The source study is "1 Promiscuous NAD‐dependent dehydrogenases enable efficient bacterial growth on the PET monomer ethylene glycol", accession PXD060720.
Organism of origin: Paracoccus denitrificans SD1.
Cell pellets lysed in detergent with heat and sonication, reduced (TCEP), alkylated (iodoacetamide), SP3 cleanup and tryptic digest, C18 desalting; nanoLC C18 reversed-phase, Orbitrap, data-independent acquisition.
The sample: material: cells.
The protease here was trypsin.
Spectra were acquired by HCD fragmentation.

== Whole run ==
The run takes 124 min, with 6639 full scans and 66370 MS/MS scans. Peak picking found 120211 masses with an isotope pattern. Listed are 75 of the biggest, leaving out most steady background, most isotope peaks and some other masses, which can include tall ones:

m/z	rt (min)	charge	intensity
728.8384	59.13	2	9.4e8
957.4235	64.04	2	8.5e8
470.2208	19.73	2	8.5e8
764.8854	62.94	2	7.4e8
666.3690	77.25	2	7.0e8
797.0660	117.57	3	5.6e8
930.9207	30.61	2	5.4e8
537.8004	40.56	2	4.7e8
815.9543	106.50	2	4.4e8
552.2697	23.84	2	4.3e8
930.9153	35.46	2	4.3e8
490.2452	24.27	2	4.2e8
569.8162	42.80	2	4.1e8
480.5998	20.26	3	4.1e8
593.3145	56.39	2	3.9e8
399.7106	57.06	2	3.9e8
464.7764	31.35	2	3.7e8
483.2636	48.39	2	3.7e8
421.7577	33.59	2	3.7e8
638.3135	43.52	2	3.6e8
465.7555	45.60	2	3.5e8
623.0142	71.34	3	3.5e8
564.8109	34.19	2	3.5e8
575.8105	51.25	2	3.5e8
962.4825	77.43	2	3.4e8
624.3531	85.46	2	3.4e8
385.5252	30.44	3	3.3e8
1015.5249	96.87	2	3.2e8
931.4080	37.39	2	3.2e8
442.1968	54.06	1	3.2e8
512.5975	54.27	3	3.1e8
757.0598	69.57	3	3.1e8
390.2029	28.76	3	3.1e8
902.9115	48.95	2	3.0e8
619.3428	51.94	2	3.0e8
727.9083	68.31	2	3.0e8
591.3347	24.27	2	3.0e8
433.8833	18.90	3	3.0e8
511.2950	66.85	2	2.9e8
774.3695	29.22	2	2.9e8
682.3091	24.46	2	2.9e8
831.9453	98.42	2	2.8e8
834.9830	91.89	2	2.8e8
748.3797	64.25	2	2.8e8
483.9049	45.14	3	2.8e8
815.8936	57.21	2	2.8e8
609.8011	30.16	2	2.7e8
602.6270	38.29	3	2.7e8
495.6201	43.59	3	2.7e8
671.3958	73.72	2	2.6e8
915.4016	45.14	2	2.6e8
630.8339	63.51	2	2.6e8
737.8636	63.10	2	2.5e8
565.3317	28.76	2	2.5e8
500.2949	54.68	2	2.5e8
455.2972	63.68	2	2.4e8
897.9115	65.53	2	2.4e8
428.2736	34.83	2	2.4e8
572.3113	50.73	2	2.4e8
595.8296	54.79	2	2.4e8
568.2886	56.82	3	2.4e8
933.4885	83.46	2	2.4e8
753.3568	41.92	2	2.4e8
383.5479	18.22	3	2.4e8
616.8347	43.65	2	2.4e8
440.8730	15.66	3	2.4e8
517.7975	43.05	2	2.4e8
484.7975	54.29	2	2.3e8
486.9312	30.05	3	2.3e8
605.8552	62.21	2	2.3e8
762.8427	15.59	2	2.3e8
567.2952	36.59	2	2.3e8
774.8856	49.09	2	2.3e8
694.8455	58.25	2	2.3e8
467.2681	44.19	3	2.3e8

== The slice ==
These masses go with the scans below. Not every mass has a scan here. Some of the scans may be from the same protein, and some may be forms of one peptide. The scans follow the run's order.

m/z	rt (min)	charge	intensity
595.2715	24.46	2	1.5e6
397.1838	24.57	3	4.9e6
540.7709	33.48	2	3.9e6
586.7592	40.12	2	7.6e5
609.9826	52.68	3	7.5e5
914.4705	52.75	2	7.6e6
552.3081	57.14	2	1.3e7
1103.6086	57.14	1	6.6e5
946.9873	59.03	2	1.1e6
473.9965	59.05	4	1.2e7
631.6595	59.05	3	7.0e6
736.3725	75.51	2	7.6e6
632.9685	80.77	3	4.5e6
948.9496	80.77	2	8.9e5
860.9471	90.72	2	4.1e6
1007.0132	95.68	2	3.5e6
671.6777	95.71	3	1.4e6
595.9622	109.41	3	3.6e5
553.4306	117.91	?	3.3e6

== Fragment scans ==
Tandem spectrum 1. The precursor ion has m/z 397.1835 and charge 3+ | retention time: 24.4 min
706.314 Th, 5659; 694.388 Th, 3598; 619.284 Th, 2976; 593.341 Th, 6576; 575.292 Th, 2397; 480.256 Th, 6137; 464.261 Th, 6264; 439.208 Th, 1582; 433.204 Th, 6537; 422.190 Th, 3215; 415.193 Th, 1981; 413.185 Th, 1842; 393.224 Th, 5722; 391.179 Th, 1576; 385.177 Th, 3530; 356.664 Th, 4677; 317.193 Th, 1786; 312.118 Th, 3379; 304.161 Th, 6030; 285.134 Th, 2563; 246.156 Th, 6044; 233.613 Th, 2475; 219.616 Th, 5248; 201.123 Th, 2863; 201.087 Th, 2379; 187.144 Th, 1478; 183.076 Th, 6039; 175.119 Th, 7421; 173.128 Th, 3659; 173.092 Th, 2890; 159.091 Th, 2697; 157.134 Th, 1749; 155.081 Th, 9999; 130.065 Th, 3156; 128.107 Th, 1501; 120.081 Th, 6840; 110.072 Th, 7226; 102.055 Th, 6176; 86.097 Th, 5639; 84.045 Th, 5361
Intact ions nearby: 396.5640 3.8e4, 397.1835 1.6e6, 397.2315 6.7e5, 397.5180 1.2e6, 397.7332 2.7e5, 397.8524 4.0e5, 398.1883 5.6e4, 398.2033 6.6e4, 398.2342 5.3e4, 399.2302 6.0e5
Fragment matches: y1 +R at 175.119, y2 +E at 304.161, y3 +E at 433.204, y4 +W at 619.284, y5 +S at 706.314, y6++ +H at 422.190, y3-H2O at 415.193, y6-H2O++ at 413.185, b2-NH3 at 183.076, b4-H2O++ at 233.613, parent-H2O+++ at 391.179, E-H2O immonium at 84.045, E immonium at 102.055, H immonium at 110.072, F immonium at 120.081, W immonium at 159.091
Candidate sequences:
* QAFHSWEER [99%]
Protein: Glycerol-3-phosphate cytidylyltransferase (Pden_5025, A1BC41)

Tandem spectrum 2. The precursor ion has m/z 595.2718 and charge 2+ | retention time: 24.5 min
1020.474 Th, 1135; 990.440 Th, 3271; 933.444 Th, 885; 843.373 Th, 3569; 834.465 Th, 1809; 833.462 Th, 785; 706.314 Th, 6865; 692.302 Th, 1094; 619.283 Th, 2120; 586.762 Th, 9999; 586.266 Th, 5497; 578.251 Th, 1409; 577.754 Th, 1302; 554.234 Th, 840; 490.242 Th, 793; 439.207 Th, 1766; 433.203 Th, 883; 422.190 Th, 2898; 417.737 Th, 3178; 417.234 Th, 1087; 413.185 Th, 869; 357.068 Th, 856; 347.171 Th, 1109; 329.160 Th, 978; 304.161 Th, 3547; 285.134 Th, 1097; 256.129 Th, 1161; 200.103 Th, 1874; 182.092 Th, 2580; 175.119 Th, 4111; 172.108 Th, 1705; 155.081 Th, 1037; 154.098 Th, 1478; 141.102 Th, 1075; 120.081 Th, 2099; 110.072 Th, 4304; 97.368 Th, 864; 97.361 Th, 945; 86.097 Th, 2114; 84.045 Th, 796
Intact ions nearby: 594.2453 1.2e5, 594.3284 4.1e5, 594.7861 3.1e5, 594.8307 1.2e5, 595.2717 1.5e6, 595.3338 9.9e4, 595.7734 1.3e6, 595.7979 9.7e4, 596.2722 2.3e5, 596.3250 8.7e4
Same neutral mass as scan 1, at another charge and at about the same time. The peaks in common include that scan's y1, y2, y3, y4, y5 and y6++.
Fragment matches: y1 +R at 175.119, y2 +E at 304.161, y3 +E at 433.203, y4 +W at 619.283, y5 +S at 706.314, y6 +H at 843.373, y6++ at 422.190, y7 +F at 990.440, b2 +QA at 200.103, b3 +F at 347.171, y6-H2O++ at 413.185, b2-H2O at 182.092, b3-H2O at 329.160, b5-NH3 at 554.234, a2 at 172.108, parent-H2O++ at 586.266, parent-NH3++ at 586.762, internal FH at 285.134, E-H2O immonium at 84.045, H immonium at 110.072, F immonium at 120.081
Candidate sequences:
* QAFHSWEER [99%]
Protein: Glycerol-3-phosphate cytidylyltransferase (Pden_5025, A1BC41)

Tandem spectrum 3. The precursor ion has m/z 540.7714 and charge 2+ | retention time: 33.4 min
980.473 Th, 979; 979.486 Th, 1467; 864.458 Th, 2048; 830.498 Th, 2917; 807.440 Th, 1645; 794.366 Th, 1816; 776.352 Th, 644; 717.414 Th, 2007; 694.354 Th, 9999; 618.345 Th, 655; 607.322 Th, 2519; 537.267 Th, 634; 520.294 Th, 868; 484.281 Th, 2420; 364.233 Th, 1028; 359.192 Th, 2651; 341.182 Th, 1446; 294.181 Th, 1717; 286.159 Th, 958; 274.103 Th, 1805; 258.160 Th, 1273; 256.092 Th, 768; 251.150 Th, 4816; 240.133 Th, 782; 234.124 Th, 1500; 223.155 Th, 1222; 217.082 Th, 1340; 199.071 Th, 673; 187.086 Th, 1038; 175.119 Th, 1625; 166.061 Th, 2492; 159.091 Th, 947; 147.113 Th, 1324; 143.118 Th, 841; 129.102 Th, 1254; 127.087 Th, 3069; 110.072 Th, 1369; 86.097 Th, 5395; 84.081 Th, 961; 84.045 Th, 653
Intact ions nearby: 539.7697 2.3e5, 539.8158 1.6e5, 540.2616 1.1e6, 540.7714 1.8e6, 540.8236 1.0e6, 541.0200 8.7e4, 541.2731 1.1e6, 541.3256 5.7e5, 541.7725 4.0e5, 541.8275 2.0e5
Fragment matches: y1 +R at 175.119, y4 +TMI at 520.294, y5 +S at 607.322, y6 +S at 694.354, y7 +I at 807.440, y8 +G at 864.458, y9 +N[+0.9840] at 979.486, b2 +TN[+0.9840] at 217.082, b3 +G at 274.103, b2-H2O at 199.071, b3-H2O at 256.092, L/I immonium at 86.097
Candidate sequences:
* TN[+0.9840]GISSTMIR [99%]
Protein: Glycerol-3-phosphate cytidylyltransferase (Pden_5025, A1BC41)

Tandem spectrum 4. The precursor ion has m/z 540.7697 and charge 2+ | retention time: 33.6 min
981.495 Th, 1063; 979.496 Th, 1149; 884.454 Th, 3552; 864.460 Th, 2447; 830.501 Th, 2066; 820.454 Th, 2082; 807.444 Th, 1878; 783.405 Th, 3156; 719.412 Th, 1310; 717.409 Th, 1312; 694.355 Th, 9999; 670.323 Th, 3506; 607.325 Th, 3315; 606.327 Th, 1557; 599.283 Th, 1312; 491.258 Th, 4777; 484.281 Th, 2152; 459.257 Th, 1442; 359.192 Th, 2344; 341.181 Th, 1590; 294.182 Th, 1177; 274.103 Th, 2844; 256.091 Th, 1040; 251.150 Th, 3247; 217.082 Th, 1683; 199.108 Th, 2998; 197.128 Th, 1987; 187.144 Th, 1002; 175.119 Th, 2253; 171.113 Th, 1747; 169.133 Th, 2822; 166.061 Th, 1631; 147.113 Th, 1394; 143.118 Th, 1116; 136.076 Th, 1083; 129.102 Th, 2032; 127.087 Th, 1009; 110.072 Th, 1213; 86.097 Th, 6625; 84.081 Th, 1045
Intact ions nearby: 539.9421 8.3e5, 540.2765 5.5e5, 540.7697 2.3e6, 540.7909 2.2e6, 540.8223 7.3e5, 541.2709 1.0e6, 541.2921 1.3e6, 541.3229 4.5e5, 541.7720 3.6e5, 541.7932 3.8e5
Same precursor as scan 3 and at about the same time. Shared peaks include that scan's b2, b3, y1, y5, y6, y7, y8 and y9.
Fragment matches: y1 +R at 175.119, y5 at 607.325, y6 +S at 694.355, y7 +I at 807.444, y8 +G at 864.460, y9 +N[+0.9840] at 979.496, b2 +TN[+0.9840] at 217.082, b3 +G at 274.103, b3-H2O at 256.091, L/I immonium at 86.097
Candidate sequences:
* TN[+0.9840]GISSTMIR [99%]
Protein: Glycerol-3-phosphate cytidylyltransferase (Pden_5025, A1BC41)

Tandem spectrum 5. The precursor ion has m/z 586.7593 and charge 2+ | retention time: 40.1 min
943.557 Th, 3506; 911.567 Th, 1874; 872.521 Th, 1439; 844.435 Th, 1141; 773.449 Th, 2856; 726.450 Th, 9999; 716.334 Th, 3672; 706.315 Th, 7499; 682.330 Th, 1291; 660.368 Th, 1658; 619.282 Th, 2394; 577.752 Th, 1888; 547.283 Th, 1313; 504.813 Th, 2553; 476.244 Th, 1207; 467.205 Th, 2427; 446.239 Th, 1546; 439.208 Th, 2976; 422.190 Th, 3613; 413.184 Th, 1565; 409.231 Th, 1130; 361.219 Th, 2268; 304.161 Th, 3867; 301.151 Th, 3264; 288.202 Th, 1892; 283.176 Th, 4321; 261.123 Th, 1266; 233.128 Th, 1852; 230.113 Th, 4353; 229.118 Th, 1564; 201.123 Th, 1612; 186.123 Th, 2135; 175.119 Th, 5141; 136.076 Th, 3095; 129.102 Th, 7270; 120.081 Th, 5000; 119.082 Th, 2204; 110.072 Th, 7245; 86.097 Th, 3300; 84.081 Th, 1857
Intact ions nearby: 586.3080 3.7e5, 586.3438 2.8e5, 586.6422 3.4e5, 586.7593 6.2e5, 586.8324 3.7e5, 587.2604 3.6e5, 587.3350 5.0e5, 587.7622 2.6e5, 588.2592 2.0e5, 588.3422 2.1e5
Relative to scan 1, the neutral mass is about 17.02 Da lighter. Shared peaks include that scan's y1, y2, y4, y5 and y6++.
Fragment matches: y1 +R at 175.119, y2 +E at 304.161, y4 +WE at 619.282, y5 +S at 706.315, y6++ +H at 422.190, b4 at 467.205, y6-H2O++ at 413.184, a4 at 439.208, parent-H2O++ at 577.752, H immonium at 110.072, F immonium at 120.081
Candidate sequences:
* [-17.0265]-QAFHSWEER [99%]
Protein: Glycerol-3-phosphate cytidylyltransferase (Pden_5025, A1BC41)

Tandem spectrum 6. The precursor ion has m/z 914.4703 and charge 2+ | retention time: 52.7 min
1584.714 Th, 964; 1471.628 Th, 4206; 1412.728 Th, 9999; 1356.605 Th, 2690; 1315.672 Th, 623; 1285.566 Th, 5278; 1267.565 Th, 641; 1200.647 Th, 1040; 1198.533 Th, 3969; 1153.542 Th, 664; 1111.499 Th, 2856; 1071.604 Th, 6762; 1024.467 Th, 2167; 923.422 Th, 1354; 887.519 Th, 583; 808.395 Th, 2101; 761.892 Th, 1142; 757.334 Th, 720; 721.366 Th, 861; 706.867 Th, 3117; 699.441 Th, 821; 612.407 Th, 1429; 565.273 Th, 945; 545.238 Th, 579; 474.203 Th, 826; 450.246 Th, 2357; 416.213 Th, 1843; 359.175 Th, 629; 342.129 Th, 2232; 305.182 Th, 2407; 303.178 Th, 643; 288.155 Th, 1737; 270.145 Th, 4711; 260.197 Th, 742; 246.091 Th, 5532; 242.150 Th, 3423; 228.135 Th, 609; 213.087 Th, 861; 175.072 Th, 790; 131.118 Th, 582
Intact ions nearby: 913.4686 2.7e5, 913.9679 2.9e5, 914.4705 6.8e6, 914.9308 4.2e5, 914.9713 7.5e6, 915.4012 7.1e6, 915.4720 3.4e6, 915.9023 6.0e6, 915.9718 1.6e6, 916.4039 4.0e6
Fragment matches: y2 +LK at 260.197, y6 at 612.407, y7 +S at 699.441, y9 +ST at 887.519, y11 +PS at 1071.604, y12 +E at 1200.647, y13 +D at 1315.672, y14 +P at 1412.728, y14++ at 706.867, b2 +SS at 175.072, b3 +L at 288.155, b4 +Q at 416.213, b7 +PDE at 757.334, y15-H2O++ at 761.892, b3-H2O at 270.145, b11-H2O at 1111.499, internal PD at 213.087, internal LQ at 242.150, internal PDE at 342.129
Candidate sequences:
* SSLQPDEPSSTSPAAILK [99%]
Protein: Glycerol-3-phosphate cytidylyltransferase (Pden_5025, A1BC41)
Apparently also in the isolation window: MNIDASSSTDSGVDFGAR, charge 2, m/z 915.40; its peaks: b2 at 246.091, y3 at 303.178, b3 at 359.175, y4 at 450.246, b4 at 474.203, b5 at 545.238, y5 at 565.273, y7 at 721.366, y8 at 808.395, y9 at 923.422, y10 at 1024.467, y12 at 1198.533, y13 at 1285.566, y14 at 1356.605, y15 at 1471.628, y16 at 1584.714

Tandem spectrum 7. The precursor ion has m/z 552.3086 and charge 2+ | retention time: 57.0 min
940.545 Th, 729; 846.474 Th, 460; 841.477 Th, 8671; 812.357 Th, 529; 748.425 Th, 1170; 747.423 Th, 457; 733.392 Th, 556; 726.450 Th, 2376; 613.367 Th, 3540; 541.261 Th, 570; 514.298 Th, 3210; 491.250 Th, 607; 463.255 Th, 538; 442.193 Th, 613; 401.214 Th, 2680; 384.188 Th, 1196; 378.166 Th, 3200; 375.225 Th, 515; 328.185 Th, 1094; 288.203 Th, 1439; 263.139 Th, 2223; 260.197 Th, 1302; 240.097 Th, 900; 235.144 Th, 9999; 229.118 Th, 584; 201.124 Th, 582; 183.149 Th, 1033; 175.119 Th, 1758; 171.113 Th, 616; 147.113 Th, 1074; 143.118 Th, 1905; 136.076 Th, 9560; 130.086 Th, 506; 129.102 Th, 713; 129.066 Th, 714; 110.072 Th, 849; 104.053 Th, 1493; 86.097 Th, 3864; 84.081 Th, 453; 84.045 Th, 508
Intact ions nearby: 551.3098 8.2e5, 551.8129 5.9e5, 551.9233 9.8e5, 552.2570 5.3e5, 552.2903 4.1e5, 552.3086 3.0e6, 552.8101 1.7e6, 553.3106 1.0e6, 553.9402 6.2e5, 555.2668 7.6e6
Fragment matches: y1 +R at 175.119, y3 +PE at 401.214, y4 +I at 514.298, y5 +V at 613.367, y6 +L at 726.450, y7 +D at 841.477, y8 +V at 940.545, b2 +YV at 263.139, b3 +D at 378.166, b4 +L at 491.250, y3-NH3 at 384.188, a2 at 235.144, a4 at 463.255, internal DL-CO at 201.124, internal DL at 229.118, internal VDL at 328.185, E-H2O immonium at 84.045, L/I immonium at 86.097, Y immonium at 136.076
Candidate sequences:
* YVDLVIPER [99%]
Protein: Glycerol-3-phosphate cytidylyltransferase (Pden_5025, A1BC41)

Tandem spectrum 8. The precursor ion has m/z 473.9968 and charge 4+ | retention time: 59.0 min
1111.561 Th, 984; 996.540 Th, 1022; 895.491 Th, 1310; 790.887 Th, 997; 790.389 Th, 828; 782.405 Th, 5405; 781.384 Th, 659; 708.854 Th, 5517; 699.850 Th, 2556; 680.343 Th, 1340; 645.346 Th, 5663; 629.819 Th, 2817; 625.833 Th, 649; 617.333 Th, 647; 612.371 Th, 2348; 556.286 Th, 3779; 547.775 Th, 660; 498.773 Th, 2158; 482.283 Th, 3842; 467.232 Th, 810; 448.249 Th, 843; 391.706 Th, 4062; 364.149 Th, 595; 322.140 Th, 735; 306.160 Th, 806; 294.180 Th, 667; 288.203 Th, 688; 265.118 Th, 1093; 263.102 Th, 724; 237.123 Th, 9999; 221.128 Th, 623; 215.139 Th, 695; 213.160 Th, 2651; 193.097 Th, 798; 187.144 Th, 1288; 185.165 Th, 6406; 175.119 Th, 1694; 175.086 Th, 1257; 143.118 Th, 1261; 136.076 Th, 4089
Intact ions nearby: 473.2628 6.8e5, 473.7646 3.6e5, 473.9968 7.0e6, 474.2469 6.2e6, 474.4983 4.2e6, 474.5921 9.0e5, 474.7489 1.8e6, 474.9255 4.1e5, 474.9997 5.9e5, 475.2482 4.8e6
Fragment matches: y1 +R at 175.119, y2 +I at 288.203, y4 +GH at 482.283, y5 +Y at 645.346, y6++ +H at 391.706, y7 +L at 895.491, y7++ at 448.249, y8 +T at 996.540, y8++ at 498.773, y9++ +D at 556.286, y10++ +F at 629.819, y11++ +T at 680.343, y12++ +G at 708.854, y13++ +Y at 790.389, b2 +VL at 213.160, b7 at 782.405, b10 +DTL at 1111.561, y9-NH3++ at 547.775, y12-H2O++ at 699.850, y13-H2O++ at 781.384, b6-H2O at 617.333, a2 at 185.165, internal LT-CO at 187.144, internal LT at 215.139, internal TY-CO at 237.123, internal FD at 263.102, internal TY at 265.118, internal TYG at 322.140, internal TFD at 364.149, Y immonium at 136.076, y13++ M+1 at 790.887
Candidate sequences:
* VLTYGTFDTLHYGHIR [99%]
Protein: Glycerol-3-phosphate cytidylyltransferase (Pden_5025, A1BC41)

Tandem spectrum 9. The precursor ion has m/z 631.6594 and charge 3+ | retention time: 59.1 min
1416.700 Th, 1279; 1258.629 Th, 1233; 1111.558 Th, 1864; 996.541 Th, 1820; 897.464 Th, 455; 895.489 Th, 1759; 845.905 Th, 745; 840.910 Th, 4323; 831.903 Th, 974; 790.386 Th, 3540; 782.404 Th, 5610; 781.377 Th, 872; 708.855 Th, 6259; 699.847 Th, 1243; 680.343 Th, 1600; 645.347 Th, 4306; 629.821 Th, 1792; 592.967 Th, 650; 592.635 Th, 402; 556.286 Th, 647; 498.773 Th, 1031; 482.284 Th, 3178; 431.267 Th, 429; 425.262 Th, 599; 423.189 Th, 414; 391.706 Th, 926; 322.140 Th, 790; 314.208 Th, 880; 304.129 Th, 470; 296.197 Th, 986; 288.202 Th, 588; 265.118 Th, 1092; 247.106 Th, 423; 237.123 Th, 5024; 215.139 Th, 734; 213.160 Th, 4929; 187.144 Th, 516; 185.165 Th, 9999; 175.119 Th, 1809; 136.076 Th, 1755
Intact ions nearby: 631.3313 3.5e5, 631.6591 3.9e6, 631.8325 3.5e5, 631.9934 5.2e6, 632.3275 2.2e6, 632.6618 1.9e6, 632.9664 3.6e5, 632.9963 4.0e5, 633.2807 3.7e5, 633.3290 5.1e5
The same neutral mass as scan 8, at another charge and at about the same time. The peaks in common include scan 8's y7, y8, y8++, y9++, y10++, y11++, y12++ and y13++.
Fragment matches: y1 +R at 175.119, y2 +I at 288.202, y3 +H at 425.262, y4 +G at 482.284, y5 +Y at 645.347, y6++ +H at 391.706, y7 +L at 895.489, y8 +T at 996.541, y8++ at 498.773, y9++ +D at 556.286, y10 +F at 1258.629, y10++ at 629.821, y11++ +T at 680.343, y12 +G at 1416.700, y12++ at 708.855, y13++ +Y at 790.386, y14++ +T at 840.910, b2 +VL at 213.160, b3 +T at 314.208, b7 at 782.404, b10 +DTL at 1111.558, y12-H2O++ at 699.847, y13-H2O++ at 781.377, y14-H2O++ at 831.903, b3-H2O at 296.197, a2 at 185.165, internal LT-CO at 187.144, internal LT at 215.139, internal TY-CO at 237.123, internal TY-H2O at 247.106, internal TY at 265.118, internal TYG-H2O at 304.129, internal TYG at 322.140, internal TYGT at 423.189, Y immonium at 136.076
Candidate sequences:
* VLTYGTFDTLHYGHIR [99%]
Protein: Glycerol-3-phosphate cytidylyltransferase (Pden_5025, A1BC41)

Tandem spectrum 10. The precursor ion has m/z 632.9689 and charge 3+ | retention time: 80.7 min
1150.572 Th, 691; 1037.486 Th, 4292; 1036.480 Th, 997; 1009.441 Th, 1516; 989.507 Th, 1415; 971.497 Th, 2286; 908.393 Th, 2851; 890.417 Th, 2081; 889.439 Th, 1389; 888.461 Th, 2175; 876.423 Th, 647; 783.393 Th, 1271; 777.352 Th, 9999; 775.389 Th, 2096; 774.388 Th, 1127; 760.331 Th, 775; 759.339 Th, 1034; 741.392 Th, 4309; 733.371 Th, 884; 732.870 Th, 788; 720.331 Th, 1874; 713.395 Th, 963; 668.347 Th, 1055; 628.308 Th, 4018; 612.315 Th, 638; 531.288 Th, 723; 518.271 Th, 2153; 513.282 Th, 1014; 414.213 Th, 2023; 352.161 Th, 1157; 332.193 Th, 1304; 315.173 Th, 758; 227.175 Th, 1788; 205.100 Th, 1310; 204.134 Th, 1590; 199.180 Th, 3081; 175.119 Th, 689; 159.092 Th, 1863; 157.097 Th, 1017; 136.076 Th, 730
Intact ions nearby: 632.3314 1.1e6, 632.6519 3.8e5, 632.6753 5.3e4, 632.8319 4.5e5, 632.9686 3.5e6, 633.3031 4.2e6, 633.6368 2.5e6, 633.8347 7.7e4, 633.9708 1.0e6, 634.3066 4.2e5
Fragment matches: y2 +GK at 204.134, y3 +Q at 332.193, y4 +W at 518.271, y6 +SD at 720.331, y7 +G at 777.352, y8 +M at 908.393, y9 +T at 1009.441, b3 +LYH at 414.213, b4 +V at 513.282, b5 +D at 628.308, b6 +I at 741.392, b7 +F at 888.461, b8 +T at 989.507, y7-H2O at 759.339, y7-NH3 at 760.331, b8-H2O at 971.497, a6 at 713.395, internal HVD at 352.161, Y immonium at 136.076, W immonium at 159.092
Candidate sequences:
* LYHVDIFTMGSDWQGK [99%]
Protein: Glycerol-3-phosphate cytidylyltransferase (Pden_5025, A1BC41)

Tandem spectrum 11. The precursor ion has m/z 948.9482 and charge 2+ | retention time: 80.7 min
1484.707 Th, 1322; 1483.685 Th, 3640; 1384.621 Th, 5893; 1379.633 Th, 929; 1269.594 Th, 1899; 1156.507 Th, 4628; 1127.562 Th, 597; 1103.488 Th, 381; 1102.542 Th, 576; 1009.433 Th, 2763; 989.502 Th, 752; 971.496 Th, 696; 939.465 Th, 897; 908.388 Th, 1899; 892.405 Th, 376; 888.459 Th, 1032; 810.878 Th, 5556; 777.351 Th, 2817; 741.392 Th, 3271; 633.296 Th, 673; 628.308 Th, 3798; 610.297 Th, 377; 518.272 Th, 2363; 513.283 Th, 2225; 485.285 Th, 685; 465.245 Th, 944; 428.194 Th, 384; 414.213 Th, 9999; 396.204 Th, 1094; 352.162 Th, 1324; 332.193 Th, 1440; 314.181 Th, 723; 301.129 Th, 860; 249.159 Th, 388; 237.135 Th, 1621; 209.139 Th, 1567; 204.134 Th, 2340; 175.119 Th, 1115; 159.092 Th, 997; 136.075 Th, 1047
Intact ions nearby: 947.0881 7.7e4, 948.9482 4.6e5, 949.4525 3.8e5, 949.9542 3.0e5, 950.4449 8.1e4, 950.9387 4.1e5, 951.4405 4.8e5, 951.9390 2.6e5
The same neutral mass as scan 10, in a different charge state and at about the same time. The peaks in common include scan 10's b7, b8, y2, y3, y4, y7, y8 and y9.
Fragment matches: y2 +GK at 204.134, y3 +Q at 332.193, y4 +W at 518.272, y5 +D at 633.296, y7 +GS at 777.351, y8 +M at 908.388, y9 +T at 1009.433, y10 +F at 1156.507, y11 +I at 1269.594, y12 +D at 1384.621, y13 +V at 1483.685, y14++ +H at 810.878, y15++ +Y at 892.405, b3 +LYH at 414.213, b4 +V at 513.283, b5 +D at 628.308, b6 +I at 741.392, b7 +F at 888.459, b8 +T at 989.502, b12 at 1379.633, y3-H2O at 314.181, b3-H2O at 396.204, b5-H2O at 610.297, b8-H2O at 971.496, b9-H2O at 1102.542, a2 at 249.159, a4 at 485.285, internal HV-CO at 209.139, internal HV at 237.135, internal YH at 301.129, internal HVD at 352.162, internal HVDI at 465.245, Y immonium at 136.075, W immonium at 159.092
Candidate sequences:
* LYHVDIFTMGSDWQGK [99%]
Protein: Glycerol-3-phosphate cytidylyltransferase (Pden_5025, A1BC41)

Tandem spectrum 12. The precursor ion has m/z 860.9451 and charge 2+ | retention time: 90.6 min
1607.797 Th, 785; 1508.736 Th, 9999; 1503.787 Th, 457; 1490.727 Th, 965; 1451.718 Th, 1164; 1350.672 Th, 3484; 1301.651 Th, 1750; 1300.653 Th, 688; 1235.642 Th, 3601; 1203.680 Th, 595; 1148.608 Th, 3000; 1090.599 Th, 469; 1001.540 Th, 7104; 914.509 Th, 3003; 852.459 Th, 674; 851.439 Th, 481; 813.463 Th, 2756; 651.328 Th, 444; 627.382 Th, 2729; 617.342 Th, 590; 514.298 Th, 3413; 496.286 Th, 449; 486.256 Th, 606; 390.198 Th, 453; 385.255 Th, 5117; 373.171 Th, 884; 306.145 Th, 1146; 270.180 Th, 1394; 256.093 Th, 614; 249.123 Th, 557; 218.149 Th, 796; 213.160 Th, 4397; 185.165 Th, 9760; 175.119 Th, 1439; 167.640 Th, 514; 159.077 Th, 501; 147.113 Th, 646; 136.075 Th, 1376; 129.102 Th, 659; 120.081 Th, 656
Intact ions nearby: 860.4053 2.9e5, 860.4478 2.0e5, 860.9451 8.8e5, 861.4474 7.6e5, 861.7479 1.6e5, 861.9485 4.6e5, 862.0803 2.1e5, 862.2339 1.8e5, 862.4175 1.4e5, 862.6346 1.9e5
Fragment matches: y1 +R at 175.119, y3 +PL at 385.255, y4 +E at 514.298, y5 +I at 627.382, y6 +W at 813.463, y7 +T at 914.509, y8 +S at 1001.540, y9 +F at 1148.608, y10 +S at 1235.642, y11 +D at 1350.672, y12 +T at 1451.718, y13 +G at 1508.736, y14 +V at 1607.797, b2 +IV at 213.160, b3 +G at 270.180, b5 +TD at 486.256, y4-H2O at 496.286, y13-H2O at 1490.727, a2 at 185.165, internal GT at 159.077, internal VGTD at 373.171, F immonium at 120.081
Candidate sequences:
* IVGTDSFSTWIEPLR [99%]
Protein: Chromosomal replication initiator protein DnaA (dnaA, A1B5X3)

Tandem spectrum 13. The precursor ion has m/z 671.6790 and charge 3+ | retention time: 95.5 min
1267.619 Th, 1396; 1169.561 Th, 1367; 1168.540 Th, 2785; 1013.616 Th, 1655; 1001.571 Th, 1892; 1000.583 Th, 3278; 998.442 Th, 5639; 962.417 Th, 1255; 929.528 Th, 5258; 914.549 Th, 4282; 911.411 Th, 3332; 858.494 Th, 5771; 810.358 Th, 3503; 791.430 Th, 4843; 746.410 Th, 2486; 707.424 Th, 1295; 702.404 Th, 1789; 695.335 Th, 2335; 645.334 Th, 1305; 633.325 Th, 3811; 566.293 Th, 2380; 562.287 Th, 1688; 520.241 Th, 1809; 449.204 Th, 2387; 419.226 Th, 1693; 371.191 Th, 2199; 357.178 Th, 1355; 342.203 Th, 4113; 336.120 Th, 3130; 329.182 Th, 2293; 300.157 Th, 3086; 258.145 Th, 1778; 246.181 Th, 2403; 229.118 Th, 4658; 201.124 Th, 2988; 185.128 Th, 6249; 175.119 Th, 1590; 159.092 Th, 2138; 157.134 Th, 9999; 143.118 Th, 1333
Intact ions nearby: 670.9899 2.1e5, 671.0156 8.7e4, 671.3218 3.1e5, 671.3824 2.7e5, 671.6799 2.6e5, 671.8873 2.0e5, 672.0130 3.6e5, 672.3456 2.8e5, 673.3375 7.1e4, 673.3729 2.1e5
Fragment matches: y4 at 419.226, y5 +F at 566.293, y6 +E at 695.335, y7 +D at 810.358, y8 +T at 911.411, y9 +S at 998.442, y11 +GL at 1168.540, y12 +V at 1267.619, b2 +AL at 185.128, b4 +GD at 357.178, b5 +Y at 520.241, b6 +L at 633.325, b7 +I at 746.410, a2 at 157.134, a4 at 329.182, internal LS at 201.124, internal GLS at 258.145, internal GDY at 336.120, internal LGDY at 449.204
Candidate sequences:
* ALGDYLIVGLSTDEFNASK [99%]
Protein: Glycerol-3-phosphate cytidylyltransferase (Pden_5025, A1BC41)

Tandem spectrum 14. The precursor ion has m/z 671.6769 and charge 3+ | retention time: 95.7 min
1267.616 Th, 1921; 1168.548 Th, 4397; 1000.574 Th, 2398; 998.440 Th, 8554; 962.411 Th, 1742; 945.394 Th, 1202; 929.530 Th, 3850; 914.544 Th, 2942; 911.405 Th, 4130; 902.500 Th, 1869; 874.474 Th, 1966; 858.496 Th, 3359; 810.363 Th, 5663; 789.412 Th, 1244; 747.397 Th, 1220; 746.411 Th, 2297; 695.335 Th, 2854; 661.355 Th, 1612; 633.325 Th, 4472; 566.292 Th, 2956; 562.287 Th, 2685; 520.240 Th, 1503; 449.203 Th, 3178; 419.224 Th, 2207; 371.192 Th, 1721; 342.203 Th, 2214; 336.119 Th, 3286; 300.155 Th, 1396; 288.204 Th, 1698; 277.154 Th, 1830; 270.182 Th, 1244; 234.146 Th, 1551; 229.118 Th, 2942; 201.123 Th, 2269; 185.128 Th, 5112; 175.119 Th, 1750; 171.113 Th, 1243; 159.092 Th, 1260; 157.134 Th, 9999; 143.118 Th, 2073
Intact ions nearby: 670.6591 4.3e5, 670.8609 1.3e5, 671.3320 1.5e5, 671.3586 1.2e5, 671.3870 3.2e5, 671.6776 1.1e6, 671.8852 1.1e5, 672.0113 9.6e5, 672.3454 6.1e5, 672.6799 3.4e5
Same precursor as scan 13 and at about the same time. Recurring here: that scan's y4, y5, y6, y7, y8, y9, y11 and y12.
Fragment matches: y2 +SK at 234.146, y4 +NA at 419.224, y5 +F at 566.292, y6 +E at 695.335, y7 +D at 810.363, y8 +T at 911.405, y9 +S at 998.440, y11 +GL at 1168.548, y12 +V at 1267.616, y14++ +LI at 747.397, b2 +AL at 185.128, b5 +GDY at 520.240, b6 +L at 633.325, b7 +I at 746.411, b9 +VG at 902.500, a2 at 157.134, internal LG-CO at 143.118, internal LG at 171.113, internal LS at 201.123, internal IVG at 270.182, internal YL at 277.154, internal GDY at 336.119, internal LGDY at 449.203
Candidate sequences:
* ALGDYLIVGLSTDEFNASK [99%]
Protein: Glycerol-3-phosphate cytidylyltransferase (Pden_5025, A1BC41)

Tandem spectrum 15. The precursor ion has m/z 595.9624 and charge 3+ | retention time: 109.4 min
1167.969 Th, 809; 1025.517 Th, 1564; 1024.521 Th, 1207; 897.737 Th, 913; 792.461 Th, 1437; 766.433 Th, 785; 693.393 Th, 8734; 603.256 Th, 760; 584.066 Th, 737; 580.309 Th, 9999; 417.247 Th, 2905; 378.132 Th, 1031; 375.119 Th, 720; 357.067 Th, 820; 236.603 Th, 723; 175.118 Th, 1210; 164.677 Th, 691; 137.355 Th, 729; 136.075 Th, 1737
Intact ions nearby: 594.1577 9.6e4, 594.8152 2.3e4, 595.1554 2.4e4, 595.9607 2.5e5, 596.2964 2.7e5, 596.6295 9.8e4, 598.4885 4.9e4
Fragment matches: y1 +R at 175.118, y3 +LE at 417.247, y4 +Y at 580.309, y5 +I at 693.393, y6 +V at 792.461, y8 +CE at 1024.521, b3 +FDD at 378.132, Y immonium at 136.075
Candidate sequences:
* FDDLSALCEVIYLER [90%]
Protein: Glycerol-3-phosphate cytidylyltransferase (Pden_5025, A1BC41)

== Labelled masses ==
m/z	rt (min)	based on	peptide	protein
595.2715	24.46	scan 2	QAFHSWEER	Glycerol-3-phosphate cytidylyltransferase (A1BC41)
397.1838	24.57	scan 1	QAFHSWEER	Glycerol-3-phosphate cytidylyltransferase (A1BC41)
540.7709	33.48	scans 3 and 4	TN[+0.9840]GISSTMIR	Glycerol-3-phosphate cytidylyltransferase (A1BC41)
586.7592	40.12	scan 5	[-17.0265]-QAFHSWEER	Glycerol-3-phosphate cytidylyltransferase (A1BC41)
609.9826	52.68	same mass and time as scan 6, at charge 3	SSLQPDEPSSTSPAAILK	Glycerol-3-phosphate cytidylyltransferase (A1BC41)
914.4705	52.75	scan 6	SSLQPDEPSSTSPAAILK	Glycerol-3-phosphate cytidylyltransferase (A1BC41)
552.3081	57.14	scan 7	YVDLVIPER	Glycerol-3-phosphate cytidylyltransferase (A1BC41)
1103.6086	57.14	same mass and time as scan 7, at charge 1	YVDLVIPER	Glycerol-3-phosphate cytidylyltransferase (A1BC41)
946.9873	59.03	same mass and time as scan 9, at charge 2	VLTYGTFDTLHYGHIR	Glycerol-3-phosphate cytidylyltransferase (A1BC41)
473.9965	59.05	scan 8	VLTYGTFDTLHYGHIR	Glycerol-3-phosphate cytidylyltransferase (A1BC41)
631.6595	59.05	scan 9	VLTYGTFDTLHYGHIR	Glycerol-3-phosphate cytidylyltransferase (A1BC41)
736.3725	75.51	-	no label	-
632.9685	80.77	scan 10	LYHVDIFTMGSDWQGK	Glycerol-3-phosphate cytidylyltransferase (A1BC41)
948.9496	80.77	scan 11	LYHVDIFTMGSDWQGK	Glycerol-3-phosphate cytidylyltransferase (A1BC41)
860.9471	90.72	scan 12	IVGTDSFSTWIEPLR	dnaA
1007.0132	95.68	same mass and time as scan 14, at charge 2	ALGDYLIVGLSTDEFNASK	Glycerol-3-phosphate cytidylyltransferase (A1BC41)
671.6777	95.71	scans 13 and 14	ALGDYLIVGLSTDEFNASK	Glycerol-3-phosphate cytidylyltransferase (A1BC41)
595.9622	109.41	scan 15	FDDLSALCEVIYLER	Glycerol-3-phosphate cytidylyltransferase (A1BC41)
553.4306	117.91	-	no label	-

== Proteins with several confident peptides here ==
- Scans 1, 2, 3, 4, 5, 6, 7, 8, 9, 10, 11, 13, 14 and 15: 8 peptides of Glycerol-3-phosphate cytidylyltransferase (Pden_5025, A1BC41). These scans cover residues 4-19, 26-44, 47-55, 64-72 and 83-141 of its 144 residues.